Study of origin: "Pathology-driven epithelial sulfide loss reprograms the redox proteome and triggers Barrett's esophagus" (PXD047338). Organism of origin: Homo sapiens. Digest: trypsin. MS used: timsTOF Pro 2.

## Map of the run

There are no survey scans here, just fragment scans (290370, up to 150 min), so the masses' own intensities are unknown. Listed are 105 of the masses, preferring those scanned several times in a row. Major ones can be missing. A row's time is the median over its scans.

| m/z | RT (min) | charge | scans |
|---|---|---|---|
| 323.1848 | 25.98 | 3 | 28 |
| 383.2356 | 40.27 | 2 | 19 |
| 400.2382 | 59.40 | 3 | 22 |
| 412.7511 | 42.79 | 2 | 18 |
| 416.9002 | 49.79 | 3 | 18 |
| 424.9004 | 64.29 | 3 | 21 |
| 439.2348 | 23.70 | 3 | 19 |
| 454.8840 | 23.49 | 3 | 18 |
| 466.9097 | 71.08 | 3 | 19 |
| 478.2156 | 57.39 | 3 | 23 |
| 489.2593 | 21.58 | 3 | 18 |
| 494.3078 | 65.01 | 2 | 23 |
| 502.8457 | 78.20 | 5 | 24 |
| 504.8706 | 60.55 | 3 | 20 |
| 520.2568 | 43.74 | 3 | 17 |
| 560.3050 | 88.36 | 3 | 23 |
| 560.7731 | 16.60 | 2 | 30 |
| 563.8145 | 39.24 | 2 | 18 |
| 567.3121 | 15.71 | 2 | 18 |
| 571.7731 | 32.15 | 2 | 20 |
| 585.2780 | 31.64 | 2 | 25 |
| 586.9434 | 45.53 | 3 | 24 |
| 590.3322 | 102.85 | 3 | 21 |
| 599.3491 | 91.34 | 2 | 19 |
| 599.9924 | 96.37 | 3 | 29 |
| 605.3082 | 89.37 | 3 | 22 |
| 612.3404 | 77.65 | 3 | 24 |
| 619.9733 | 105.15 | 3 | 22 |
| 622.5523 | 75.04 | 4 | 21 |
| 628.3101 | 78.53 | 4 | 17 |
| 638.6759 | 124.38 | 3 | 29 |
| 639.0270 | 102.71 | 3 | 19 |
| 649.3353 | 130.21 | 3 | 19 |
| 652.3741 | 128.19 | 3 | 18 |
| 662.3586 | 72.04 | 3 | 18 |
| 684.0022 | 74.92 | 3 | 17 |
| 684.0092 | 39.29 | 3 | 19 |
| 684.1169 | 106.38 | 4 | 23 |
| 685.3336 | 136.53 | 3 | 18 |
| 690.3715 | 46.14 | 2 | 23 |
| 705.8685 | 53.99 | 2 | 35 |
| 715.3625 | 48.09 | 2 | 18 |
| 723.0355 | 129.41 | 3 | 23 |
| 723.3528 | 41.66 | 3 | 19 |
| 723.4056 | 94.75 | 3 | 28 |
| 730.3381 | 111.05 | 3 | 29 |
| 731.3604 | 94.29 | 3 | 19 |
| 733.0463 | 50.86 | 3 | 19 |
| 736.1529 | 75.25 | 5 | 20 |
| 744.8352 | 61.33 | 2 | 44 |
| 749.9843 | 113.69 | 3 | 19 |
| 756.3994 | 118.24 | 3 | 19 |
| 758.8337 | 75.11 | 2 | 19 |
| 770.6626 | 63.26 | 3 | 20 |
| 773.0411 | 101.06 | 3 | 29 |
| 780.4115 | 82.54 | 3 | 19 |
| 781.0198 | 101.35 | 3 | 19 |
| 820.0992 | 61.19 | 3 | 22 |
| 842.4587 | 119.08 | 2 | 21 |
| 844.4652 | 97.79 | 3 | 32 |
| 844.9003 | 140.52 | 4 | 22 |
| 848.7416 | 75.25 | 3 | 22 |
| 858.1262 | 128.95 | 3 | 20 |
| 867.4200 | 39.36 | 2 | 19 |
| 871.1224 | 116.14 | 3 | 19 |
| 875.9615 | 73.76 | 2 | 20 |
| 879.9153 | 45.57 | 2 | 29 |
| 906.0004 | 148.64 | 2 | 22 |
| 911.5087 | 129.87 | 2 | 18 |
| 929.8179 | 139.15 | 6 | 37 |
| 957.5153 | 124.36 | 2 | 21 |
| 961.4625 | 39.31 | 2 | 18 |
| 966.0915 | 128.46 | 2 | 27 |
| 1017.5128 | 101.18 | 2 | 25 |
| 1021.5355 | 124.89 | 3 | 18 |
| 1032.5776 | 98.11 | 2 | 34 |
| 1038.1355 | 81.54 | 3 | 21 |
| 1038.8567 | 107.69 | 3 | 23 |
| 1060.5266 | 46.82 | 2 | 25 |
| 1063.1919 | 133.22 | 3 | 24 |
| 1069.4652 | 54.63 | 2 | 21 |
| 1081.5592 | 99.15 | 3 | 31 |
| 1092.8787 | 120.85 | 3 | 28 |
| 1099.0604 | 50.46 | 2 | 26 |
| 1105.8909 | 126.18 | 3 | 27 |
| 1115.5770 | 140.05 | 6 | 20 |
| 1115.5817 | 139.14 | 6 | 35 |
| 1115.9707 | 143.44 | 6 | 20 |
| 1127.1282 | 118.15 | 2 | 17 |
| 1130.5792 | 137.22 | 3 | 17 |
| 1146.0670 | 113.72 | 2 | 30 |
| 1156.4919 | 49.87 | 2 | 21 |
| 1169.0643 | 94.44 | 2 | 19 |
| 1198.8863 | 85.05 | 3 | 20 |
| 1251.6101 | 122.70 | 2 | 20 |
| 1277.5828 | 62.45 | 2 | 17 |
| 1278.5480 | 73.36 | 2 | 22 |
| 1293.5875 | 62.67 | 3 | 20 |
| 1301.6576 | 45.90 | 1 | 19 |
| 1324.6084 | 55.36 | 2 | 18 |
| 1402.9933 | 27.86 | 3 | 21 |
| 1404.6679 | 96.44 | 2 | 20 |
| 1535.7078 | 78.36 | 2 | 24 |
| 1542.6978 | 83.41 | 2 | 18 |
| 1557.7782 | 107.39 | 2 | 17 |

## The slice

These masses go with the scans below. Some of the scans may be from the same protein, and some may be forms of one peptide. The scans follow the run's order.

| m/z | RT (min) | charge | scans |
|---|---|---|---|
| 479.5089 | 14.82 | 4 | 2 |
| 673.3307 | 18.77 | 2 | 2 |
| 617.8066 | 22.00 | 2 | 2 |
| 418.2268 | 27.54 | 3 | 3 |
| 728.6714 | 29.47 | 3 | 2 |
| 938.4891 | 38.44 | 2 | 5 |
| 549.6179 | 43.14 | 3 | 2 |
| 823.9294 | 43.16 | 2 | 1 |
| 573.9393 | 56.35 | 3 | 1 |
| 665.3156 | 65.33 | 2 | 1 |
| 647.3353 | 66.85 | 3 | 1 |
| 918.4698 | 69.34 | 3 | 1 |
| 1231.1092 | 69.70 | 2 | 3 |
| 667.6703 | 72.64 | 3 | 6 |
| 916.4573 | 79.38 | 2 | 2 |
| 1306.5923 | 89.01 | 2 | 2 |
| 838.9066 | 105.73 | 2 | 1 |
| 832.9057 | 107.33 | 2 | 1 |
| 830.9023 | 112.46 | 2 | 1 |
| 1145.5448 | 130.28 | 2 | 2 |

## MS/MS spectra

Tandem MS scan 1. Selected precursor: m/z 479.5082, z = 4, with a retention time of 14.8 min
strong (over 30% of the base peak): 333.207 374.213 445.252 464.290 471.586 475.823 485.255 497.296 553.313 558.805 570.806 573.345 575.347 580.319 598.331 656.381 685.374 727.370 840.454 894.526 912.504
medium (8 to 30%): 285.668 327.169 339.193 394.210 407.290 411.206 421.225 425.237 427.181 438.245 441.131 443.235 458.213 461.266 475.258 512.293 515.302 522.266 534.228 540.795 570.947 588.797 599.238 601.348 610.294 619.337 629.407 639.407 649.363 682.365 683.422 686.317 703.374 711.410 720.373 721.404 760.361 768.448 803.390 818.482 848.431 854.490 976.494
Putative IDs:
1) RKPDTIEVQQM[Oxidation]KAQAR - 99%
Interpreted peaks: 374.213 (y3) | 445.252 (y4) | 461.266 (b8-H2O^2) | 475.258 (precursor-NH3^4) | 573.345 (y5) | 580.319 (b5-H2O) | 598.331 (b5) | 656.381 (y6-CH4SO) | 683.422 (a6) | 711.410 (b6) | 720.373 (y6) | 727.370 (b12-NH3^2) | 840.454 (b7) | 848.431 (y7) | 976.494 (y8)

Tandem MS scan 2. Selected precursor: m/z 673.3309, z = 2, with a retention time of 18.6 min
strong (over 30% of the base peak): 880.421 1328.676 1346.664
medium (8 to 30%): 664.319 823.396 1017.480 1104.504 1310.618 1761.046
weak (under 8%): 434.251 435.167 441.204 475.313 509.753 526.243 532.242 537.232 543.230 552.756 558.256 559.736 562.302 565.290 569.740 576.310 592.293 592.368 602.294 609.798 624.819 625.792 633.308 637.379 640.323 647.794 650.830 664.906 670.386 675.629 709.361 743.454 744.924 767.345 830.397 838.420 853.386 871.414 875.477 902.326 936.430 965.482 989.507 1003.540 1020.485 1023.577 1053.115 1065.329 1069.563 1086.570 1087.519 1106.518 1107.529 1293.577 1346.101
Putative IDs:
1) QISHGNFSTQAR - 99%
Interpreted peaks: 552.756 (y10^2) | 562.302 (y5) | 664.319 (precursor-H2O^2) | 709.361 (y6) | 767.345 (b7-NH3) | 823.396 (y7) | 853.386 (b8-H2O) | 871.414 (b8) | 880.421 (y8) | 1017.480 (y9) | 1104.504 (y10)

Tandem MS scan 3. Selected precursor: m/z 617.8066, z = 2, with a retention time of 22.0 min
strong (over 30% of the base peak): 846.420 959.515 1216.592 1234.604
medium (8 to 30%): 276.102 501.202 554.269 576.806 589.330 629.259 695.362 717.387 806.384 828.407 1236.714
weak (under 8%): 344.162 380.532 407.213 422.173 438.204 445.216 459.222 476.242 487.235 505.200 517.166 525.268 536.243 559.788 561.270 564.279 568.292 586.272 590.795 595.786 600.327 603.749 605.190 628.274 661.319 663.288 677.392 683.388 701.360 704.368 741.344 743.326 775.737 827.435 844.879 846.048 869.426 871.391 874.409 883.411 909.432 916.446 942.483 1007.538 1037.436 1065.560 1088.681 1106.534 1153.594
Putative IDs:
1) QM[Oxidation]IEQLQNSK - 99%
Interpreted peaks: 276.102 (b2) | 459.222 (y4-NH3) | 476.242 (y4) | 501.202 (b4-NH3) | 589.330 (y5) | 628.274 (b5-H2O) | 629.259 (b5-NH3) | 717.387 (y6) | 828.407 (y7-H2O) | 846.420 (y7) | 869.426 (b7-H2O) | 942.483 (y8-NH3) | 959.515 (y8) | 1106.534 (y9) | 1234.604 (precursor)

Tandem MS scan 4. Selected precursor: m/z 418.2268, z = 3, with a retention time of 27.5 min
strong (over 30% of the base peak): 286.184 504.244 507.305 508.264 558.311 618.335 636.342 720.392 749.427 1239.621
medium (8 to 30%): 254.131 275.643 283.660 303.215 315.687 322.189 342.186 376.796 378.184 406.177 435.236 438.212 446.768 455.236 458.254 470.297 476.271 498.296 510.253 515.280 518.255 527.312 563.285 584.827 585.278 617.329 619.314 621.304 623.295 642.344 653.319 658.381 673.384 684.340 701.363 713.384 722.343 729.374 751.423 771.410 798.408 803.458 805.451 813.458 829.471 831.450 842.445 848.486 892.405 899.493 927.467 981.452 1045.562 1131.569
Putative IDs:
1) M[Oxidation]KEVLEGFRK - 99%
Interpreted peaks: 286.184 (y2-NH3) | 303.215 (y2) | 470.297 (internal-KEVL) | 504.244 (b4) | 507.305 (y4) | 617.329 (b5) | 618.335 (y5-H2O) | 619.314 (y5-NH3) | 636.342 (y5) | 749.427 (y6) | 848.486 (y7)

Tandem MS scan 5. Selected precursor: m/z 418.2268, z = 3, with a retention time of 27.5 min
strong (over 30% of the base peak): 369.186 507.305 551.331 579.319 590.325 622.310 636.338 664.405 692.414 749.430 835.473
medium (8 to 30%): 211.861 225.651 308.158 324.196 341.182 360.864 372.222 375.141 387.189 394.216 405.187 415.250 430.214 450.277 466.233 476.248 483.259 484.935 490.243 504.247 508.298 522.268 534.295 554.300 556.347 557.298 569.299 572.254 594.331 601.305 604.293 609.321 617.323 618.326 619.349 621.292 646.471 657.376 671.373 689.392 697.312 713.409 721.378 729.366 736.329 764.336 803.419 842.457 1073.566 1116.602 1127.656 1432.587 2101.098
Same precursor as scan 4 and at about the same time. Shared peaks include that scan's b4, b5, y4, y5 and y6.
Putative IDs:
1) M[Oxidation]KEVLEGFRK - 99%
Interpreted peaks: 341.182 (b3-CH4SO) | 405.187 (b3) | 450.277 (y3) | 504.247 (b4) | 507.305 (y4) | 617.323 (b5) | 618.326 (y5-H2O) | 636.338 (y5) | 749.430 (y6)

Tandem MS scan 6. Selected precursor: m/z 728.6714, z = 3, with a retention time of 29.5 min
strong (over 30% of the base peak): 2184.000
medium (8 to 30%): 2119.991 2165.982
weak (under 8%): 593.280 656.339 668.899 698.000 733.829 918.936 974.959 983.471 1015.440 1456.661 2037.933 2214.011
Putative IDs:
1) M[Oxidation]AEELKPM[Oxidation]DTDKESIAESK - 60%
Interpreted peaks: 733.829 (y13^2) | 918.936 (y16^2) | 974.959 (y17-NH3^2) | 983.471 (y17^2) | 2037.933 (b18) | 2184.000 (precursor)

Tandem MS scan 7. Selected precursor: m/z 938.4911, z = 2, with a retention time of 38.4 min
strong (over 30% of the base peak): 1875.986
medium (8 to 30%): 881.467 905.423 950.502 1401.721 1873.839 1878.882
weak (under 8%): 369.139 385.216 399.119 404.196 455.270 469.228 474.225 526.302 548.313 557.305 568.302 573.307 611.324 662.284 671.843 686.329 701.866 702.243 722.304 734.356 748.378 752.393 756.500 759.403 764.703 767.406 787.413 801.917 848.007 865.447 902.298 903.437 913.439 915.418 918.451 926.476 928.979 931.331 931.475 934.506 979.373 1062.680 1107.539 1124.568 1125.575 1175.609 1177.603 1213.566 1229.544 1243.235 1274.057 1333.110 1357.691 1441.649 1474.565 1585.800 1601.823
Putative IDs:
1) LANRAPEPTPQQVAQQQ - 99%
Interpreted peaks: 455.270 (b4) | 474.225 (y4) | 526.302 (b5) | 573.307 (y5) | 701.866 (b13^2) | 752.393 (b7) | 865.447 (b16^2) | 926.476 (y8) | 950.502 (b9) | 1107.539 (y10-NH3) | 1124.568 (y10) | 1175.609 (b11) | 1601.823 (b15)

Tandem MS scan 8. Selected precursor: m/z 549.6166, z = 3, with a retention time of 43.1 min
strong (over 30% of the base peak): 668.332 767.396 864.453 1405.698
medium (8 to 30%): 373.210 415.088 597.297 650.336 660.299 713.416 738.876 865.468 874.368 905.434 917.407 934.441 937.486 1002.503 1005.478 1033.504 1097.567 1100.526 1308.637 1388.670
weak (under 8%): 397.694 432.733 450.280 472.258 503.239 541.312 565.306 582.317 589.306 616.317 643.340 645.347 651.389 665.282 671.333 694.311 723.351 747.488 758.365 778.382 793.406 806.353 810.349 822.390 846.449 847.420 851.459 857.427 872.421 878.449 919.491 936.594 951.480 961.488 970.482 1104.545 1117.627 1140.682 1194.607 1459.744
Putative IDs:
1) GLAPNQESHLQVPEK - 90%
Interpreted peaks: 373.210 (y3) | 582.317 (y5-H2O) | 589.306 (y10-NH3^2) | 713.416 (y6) | 738.876 (y13^2) | 917.407 (b9-NH3) | 919.491 (y8-H2O) | 934.441 (b9) | 1194.607 (y10) | 1308.637 (y11) | 1388.670 (y12-NH3) | 1405.698 (y12) | 1459.744 (y13-NH3)
Looks chimeric with: FSPVATASYR (2+), giving 597.297 (y5) | 668.332 (y6) | 864.453 (y8) | 951.480 (y9)

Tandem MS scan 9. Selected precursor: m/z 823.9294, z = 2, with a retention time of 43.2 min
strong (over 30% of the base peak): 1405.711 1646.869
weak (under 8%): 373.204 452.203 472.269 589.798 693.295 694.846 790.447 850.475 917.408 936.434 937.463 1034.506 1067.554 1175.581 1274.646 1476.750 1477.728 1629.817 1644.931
Putative IDs:
1) GLAPNQESHLQVPEK - 90%
Interpreted peaks: 373.204 (y3) | 472.269 (y4) | 693.295 (internal-PNQESH) | 694.846 (y12-NH3^2) | 850.475 (y7) | 917.408 (b9-NH3) | 1175.581 (b11) | 1274.646 (b12) | 1405.711 (y12) | 1476.750 (y13)

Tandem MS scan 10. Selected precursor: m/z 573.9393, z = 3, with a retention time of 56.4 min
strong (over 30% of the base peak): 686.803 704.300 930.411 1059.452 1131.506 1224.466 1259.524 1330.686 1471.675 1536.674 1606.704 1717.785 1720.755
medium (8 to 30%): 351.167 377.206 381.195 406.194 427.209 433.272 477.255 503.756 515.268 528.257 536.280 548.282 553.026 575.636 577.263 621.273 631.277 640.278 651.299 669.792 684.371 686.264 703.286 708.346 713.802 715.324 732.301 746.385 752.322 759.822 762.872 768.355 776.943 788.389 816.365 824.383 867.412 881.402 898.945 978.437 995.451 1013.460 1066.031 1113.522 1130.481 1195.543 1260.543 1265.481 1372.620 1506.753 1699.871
Putative IDs:
1) IAYLEAENLEM[Oxidation]HDR - 99%
Interpreted peaks: 406.194 (internal-YLE) | 427.209 (y3) | 621.273 (y10-H2O^2) | 686.264 (y5-NH3) | 686.803 (y11^2) | 703.286 (y5) | 759.822 (y12-NH3^2) | 768.355 (y12^2) | 816.365 (y6) | 930.411 (y7) | 995.451 (y8-CH4SO) | 1059.452 (y8) | 1130.481 (y9) | 1259.524 (y10) | 1372.620 (y11) | 1471.675 (y12-CH4SO) | 1606.704 (y13)

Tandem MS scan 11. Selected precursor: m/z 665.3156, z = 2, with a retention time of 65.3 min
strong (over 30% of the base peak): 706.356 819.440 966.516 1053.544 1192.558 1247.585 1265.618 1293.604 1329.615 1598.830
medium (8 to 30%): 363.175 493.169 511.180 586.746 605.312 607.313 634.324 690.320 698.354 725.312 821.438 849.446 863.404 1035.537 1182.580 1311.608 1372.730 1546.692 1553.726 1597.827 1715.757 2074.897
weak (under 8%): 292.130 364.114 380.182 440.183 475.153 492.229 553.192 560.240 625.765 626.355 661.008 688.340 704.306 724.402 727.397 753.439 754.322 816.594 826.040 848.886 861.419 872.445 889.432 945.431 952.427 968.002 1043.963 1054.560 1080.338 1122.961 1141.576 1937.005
Putative IDs:
1) M[Oxidation]ESFLTLESEK - 99%
Interpreted peaks: 364.114 (b3) | 492.229 (y4) | 493.169 (b4-H2O) | 511.180 (b4) | 605.312 (y5) | 688.340 (y6-H2O) | 706.356 (y6) | 725.312 (b6) | 819.440 (y7) | 966.516 (y8) | 1035.537 (y9-H2O) | 1053.544 (y9) | 1182.580 (y10) | 1329.615 (precursor)

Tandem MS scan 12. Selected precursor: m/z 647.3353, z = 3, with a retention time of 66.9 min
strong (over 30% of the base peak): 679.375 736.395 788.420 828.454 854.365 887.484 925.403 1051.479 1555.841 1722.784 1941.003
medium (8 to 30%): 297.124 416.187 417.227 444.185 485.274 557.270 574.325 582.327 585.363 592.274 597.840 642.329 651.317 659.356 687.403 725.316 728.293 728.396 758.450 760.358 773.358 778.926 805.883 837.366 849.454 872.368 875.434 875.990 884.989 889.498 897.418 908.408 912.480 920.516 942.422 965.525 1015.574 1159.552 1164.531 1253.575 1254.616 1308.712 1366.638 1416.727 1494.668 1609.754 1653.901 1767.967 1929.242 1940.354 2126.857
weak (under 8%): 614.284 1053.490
Putative IDs:
1) ERQEAE[Dehydrated]EAKEALLQASR - 50%
2) ERQEAEE[Dehydrated]AKEALLQASR - 25%
Interpreted peaks for the leading candidate: 574.325 (y5) | 614.284 (b5) | 687.403 (y6) | 725.316 (b6) | 758.450 (y7) | 854.365 (b7) | 887.484 (y8) | 925.403 (b8) | 1015.574 (y9) | 1053.490 (b9) | 1164.531 (b10-H2O) | 1253.575 (b11) | 1308.712 (y12-H2O) | 1366.638 (b12)

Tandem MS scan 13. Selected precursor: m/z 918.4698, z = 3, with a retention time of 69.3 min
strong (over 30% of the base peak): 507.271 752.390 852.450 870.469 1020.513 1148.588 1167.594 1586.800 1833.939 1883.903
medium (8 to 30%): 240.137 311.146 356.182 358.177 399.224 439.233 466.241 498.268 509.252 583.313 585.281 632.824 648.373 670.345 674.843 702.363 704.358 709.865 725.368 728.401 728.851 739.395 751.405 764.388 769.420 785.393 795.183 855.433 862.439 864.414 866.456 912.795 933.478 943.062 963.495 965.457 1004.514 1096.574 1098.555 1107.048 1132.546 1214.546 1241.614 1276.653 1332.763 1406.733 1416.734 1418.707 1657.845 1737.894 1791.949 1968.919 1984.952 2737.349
Putative IDs:
1) QGVASVQVTPEAPAAAQQGTESSAVLEK - 90%
Interpreted peaks: 439.233 (internal-PAAAQ) | 670.345 (b7) | 709.865 (y14^2) | 751.405 (b8-H2O) | 752.390 (b8-NH3) | 769.420 (b8) | 785.393 (y16-NH3^2) | 852.450 (b9-H2O) | 862.439 (y8) | 870.469 (b9) | 912.795 (precursor-NH3^3) | 933.478 (y19-H2O^2) | 963.495 (y9) | 1020.513 (y10) | 1096.574 (b11) | 1148.588 (y11) | 1167.594 (b12) | 1276.653 (y12) | 1406.733 (b15) | 1418.707 (y14) | 1586.800 (y16) | 1657.845 (y17) | 1883.903 (y19) | 1984.952 (y20)

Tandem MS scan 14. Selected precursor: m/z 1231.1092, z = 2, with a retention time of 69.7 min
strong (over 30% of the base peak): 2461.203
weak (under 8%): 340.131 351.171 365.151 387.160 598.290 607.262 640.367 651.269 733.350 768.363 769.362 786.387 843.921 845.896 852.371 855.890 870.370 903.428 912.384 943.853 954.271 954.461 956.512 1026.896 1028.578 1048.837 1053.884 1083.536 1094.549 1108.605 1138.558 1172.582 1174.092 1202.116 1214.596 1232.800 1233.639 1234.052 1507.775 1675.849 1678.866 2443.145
Putative IDs:
1) NALGNQSTPAPPTGEVADTPLEPGK - 90%
Interpreted peaks: 598.290 (b6) | 640.367 (y6) | 768.363 (b8-H2O) | 769.362 (b8-NH3) | 786.387 (b8) | 954.461 (b10) | 1138.558 (y23^2) | 1174.092 (y24^2) | 1507.775 (y15) | 1675.849 (y17) | 2461.203 (precursor)

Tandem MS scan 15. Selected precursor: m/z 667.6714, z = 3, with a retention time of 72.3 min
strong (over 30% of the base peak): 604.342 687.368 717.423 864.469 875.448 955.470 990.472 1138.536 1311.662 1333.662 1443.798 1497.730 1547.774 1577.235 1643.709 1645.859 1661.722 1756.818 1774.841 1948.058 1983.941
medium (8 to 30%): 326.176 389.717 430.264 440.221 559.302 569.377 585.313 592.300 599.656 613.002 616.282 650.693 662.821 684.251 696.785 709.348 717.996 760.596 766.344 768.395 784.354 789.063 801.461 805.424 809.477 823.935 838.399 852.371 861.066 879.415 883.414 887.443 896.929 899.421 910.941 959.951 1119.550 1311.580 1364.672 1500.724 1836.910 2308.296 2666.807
Putative IDs:
1) KQALYLM[Oxidation]FDTSQESPVK - 99%
Interpreted peaks: 430.264 (y4) | 559.302 (y5) | 604.342 (b5) | 687.368 (y6) | 717.423 (b6) | 864.469 (b7) | 875.448 (y8) | 990.472 (y9) | 1119.550 (y10-H2O) | 1333.662 (y12-CH4SO) | 1836.910 (b16-H2O)

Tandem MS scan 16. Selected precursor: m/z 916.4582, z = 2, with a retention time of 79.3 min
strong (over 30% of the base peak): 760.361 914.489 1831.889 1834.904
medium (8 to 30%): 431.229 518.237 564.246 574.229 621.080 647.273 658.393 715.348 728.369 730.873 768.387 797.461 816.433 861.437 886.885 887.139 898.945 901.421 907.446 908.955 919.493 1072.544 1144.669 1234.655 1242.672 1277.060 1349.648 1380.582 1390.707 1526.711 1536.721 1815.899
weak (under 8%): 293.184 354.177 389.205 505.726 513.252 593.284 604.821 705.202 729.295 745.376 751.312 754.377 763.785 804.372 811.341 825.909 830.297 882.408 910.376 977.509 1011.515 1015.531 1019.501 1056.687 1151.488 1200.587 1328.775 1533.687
Putative IDs:
1) ELEAM[Oxidation]GLGTPSEAIEIR - 90%
Interpreted peaks: 647.273 (b6) | 730.873 (y14^2) | 760.361 (b7) | 907.446 (precursor-H2O^2) | 914.489 (y8) | 1015.531 (y9) | 1072.544 (y10) | 1242.672 (y12) | 1526.711 (b15-H2O)

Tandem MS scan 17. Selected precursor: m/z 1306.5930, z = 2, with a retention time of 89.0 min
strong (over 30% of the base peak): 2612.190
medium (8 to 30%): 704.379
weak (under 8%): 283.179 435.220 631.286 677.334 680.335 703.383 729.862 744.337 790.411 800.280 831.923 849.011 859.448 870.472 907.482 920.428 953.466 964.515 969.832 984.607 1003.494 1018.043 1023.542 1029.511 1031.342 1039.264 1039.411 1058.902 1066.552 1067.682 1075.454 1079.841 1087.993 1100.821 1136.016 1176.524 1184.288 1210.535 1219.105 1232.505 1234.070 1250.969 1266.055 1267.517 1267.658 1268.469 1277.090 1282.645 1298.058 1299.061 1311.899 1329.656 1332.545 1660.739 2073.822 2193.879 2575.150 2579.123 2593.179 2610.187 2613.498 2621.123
Putative IDs:
1) LENEGSDEDIETDVLYSPQM[Oxidation]ALK - 60%
Interpreted peaks: 703.383 (y6) | 790.411 (y7) | 953.466 (y8) | 1066.552 (y9) | 1176.524 (y21-H2O^2) | 1332.545 (b12) | 2612.190 (precursor)

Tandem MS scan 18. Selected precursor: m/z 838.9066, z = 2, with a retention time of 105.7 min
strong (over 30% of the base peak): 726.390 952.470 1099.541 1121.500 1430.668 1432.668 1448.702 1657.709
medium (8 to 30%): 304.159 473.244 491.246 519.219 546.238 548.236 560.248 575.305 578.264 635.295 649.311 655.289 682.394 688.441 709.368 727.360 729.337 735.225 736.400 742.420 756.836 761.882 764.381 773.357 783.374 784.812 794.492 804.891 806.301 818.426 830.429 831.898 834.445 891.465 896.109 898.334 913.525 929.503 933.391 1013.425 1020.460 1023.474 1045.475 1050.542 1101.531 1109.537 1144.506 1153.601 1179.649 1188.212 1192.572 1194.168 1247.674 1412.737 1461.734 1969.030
Putative IDs:
1) EVW[Oxidation]FFGLQYQDTK - 40%
Interpreted peaks: 473.244 (y4-H2O) | 491.246 (y4) | 560.248 (b4-H2O) | 578.264 (b4) | 952.470 (y8) | 1023.474 (b8) | 1099.541 (y9) | 1430.668 (y11-H2O) | 1448.702 (y11)

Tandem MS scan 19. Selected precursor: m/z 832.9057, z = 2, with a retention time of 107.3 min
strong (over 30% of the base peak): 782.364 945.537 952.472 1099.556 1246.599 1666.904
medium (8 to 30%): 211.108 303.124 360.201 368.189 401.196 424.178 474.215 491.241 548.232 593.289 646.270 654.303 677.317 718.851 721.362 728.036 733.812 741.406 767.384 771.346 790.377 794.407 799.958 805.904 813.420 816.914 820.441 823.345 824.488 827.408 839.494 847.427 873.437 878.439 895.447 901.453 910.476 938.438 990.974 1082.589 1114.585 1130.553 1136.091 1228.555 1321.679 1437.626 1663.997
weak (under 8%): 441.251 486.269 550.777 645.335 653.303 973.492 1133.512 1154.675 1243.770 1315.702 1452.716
Putative IDs:
1) EVW[Trp->Kynurenin]FFGLQYQDTK - 90%
Interpreted peaks: 211.108 (b2-H2O) | 474.215 (y4-NH3) | 491.241 (y4) | 654.303 (y5) | 718.851 (y11^2) | 782.364 (y6) | 878.439 (y7-NH3) | 895.447 (y7) | 952.472 (y8) | 1099.556 (y9) | 1246.599 (y10)

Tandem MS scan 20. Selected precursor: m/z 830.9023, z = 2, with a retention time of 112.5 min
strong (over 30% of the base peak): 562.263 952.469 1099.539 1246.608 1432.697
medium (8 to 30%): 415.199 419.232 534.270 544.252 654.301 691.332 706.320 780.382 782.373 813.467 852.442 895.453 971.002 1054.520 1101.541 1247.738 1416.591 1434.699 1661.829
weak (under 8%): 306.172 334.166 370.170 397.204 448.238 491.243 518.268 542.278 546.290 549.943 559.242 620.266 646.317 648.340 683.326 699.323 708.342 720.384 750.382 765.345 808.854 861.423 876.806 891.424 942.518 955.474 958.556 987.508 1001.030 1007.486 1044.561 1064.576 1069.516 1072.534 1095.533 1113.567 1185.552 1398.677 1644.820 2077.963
Against scan 19, this peptide measures about 4.01 Da lighter. The peaks in common include scan 19's y4, y5, y6, y7, y8, y9 and y10.
Putative IDs:
1) EVWFFGLQYQDTK - 99%
Interpreted peaks: 415.199 (b3) | 448.238 (y7^2) | 491.243 (y4) | 534.270 (a4) | 544.252 (b4-H2O) | 562.263 (b4) | 654.301 (y5) | 691.332 (b5-H2O) | 708.342 (y11-NH3^2) | 765.345 (y6-NH3) | 782.373 (y6) | 861.423 (b7-H2O) | 895.453 (y7) | 952.469 (y8) | 1007.486 (b8) | 1099.539 (y9) | 1246.608 (y10) | 1432.697 (y11)

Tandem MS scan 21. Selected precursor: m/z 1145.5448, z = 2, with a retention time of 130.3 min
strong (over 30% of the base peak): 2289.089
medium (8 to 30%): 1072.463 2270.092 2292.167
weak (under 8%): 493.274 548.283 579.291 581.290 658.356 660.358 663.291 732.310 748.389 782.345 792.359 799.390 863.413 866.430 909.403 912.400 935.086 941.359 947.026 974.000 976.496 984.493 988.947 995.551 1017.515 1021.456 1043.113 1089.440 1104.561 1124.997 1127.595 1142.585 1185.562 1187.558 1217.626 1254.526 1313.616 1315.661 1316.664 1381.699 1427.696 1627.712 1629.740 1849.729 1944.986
Putative IDs:
1) SLLSM[Oxidation]LSDLQ[Deamidated]IYQDSFEQR - 70%
2) SLLSM[Oxidation]LSDLQIYQDSFEQR picked at isotope +1 - 25%
Interpreted peaks for the leading candidate: 548.283 (b5) | 579.291 (y4) | 748.389 (b7) | 863.413 (b8) | 909.403 (y7) | 976.496 (b9) | 988.947 (y16^2) | 1072.463 (y8) | 1185.562 (y9) | 1381.699 (b12) | 1427.696 (y11) | 1629.740 (y13)

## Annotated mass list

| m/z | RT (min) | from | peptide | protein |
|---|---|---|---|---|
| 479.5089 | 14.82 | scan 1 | RKPDTIEVQQM[Oxidation]KAQAR | MSN (or a close relative) |
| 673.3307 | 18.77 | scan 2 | QISHGNFSTQAR | TUFT1 |
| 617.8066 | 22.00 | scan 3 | QM[Oxidation]IEQLQNSK | TUFT1 |
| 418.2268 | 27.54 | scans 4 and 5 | M[Oxidation]KEVLEGFRK | TACC2 |
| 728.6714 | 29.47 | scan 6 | M[Oxidation]AEELKPM[Oxidation]DTDKESIAESK (uncertain) | OGA, if the peptide is right |
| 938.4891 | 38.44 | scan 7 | LANRAPEPTPQQVAQQQ | CHD4 |
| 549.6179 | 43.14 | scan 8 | GLAPNQESHLQVPEK | TACC2 |
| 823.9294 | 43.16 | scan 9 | GLAPNQESHLQVPEK | TACC2 |
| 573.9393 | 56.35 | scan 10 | IAYLEAENLEM[Oxidation]HDR | TUFT1 |
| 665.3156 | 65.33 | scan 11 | M[Oxidation]ESFLTLESEK | TACC2 |
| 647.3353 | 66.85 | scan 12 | ERQEAE[Dehydrated]EAKEALLQASR (uncertain) | MSN, if the peptide is right |
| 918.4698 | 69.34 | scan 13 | QGVASVQVTPEAPAAAQQGTESSAVLEK | TACC2 |
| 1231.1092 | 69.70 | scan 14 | NALGNQSTPAPPTGEVADTPLEPGK | TACC2 |
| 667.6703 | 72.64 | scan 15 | KQALYLM[Oxidation]FDTSQESPVK | TACC2 |
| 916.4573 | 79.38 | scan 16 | ELEAM[Oxidation]GLGTPSEAIEIR | a variant or close relative of TACC2 |
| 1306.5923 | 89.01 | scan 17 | LENEGSDEDIETDVLYSPQM[Oxidation]ALK (uncertain) | OGA, if the peptide is right |
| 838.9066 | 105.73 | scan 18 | EVW[Oxidation]FFGLQYQDTK (only a guess) | MSN, if the peptide is right |
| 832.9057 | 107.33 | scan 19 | EVW[Trp->Kynurenin]FFGLQYQDTK | MSN |
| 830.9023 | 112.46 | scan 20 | EVWFFGLQYQDTK | MSN |
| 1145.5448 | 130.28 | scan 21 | SLLSM[Oxidation]LSDLQ[Deamidated]IYQDSFEQR (uncertain) | CUL4B |

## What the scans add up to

- Scans 1, 19 and 20: 2 peptides of Moesin (MSN, P26038). These scans cover residues 41-53 and 295-310 of its 577 residues. 1 of the peptides could also come from a close relative. Scans 12 and 18 may belong here too.
- Scans 2, 3 and 10: 3 peptides of Tuftelin (TUFT1, Q9NNX1). These scans cover residues 304-313, 330-343 and 351-362 of its 390 residues.
- Scans 4, 5, 8, 9, 11, 13, 14, 15 and 16: 7 peptides of Transforming acidic coiled-coil-containing protein 2 (TACC2, O95359) or of its close relatives.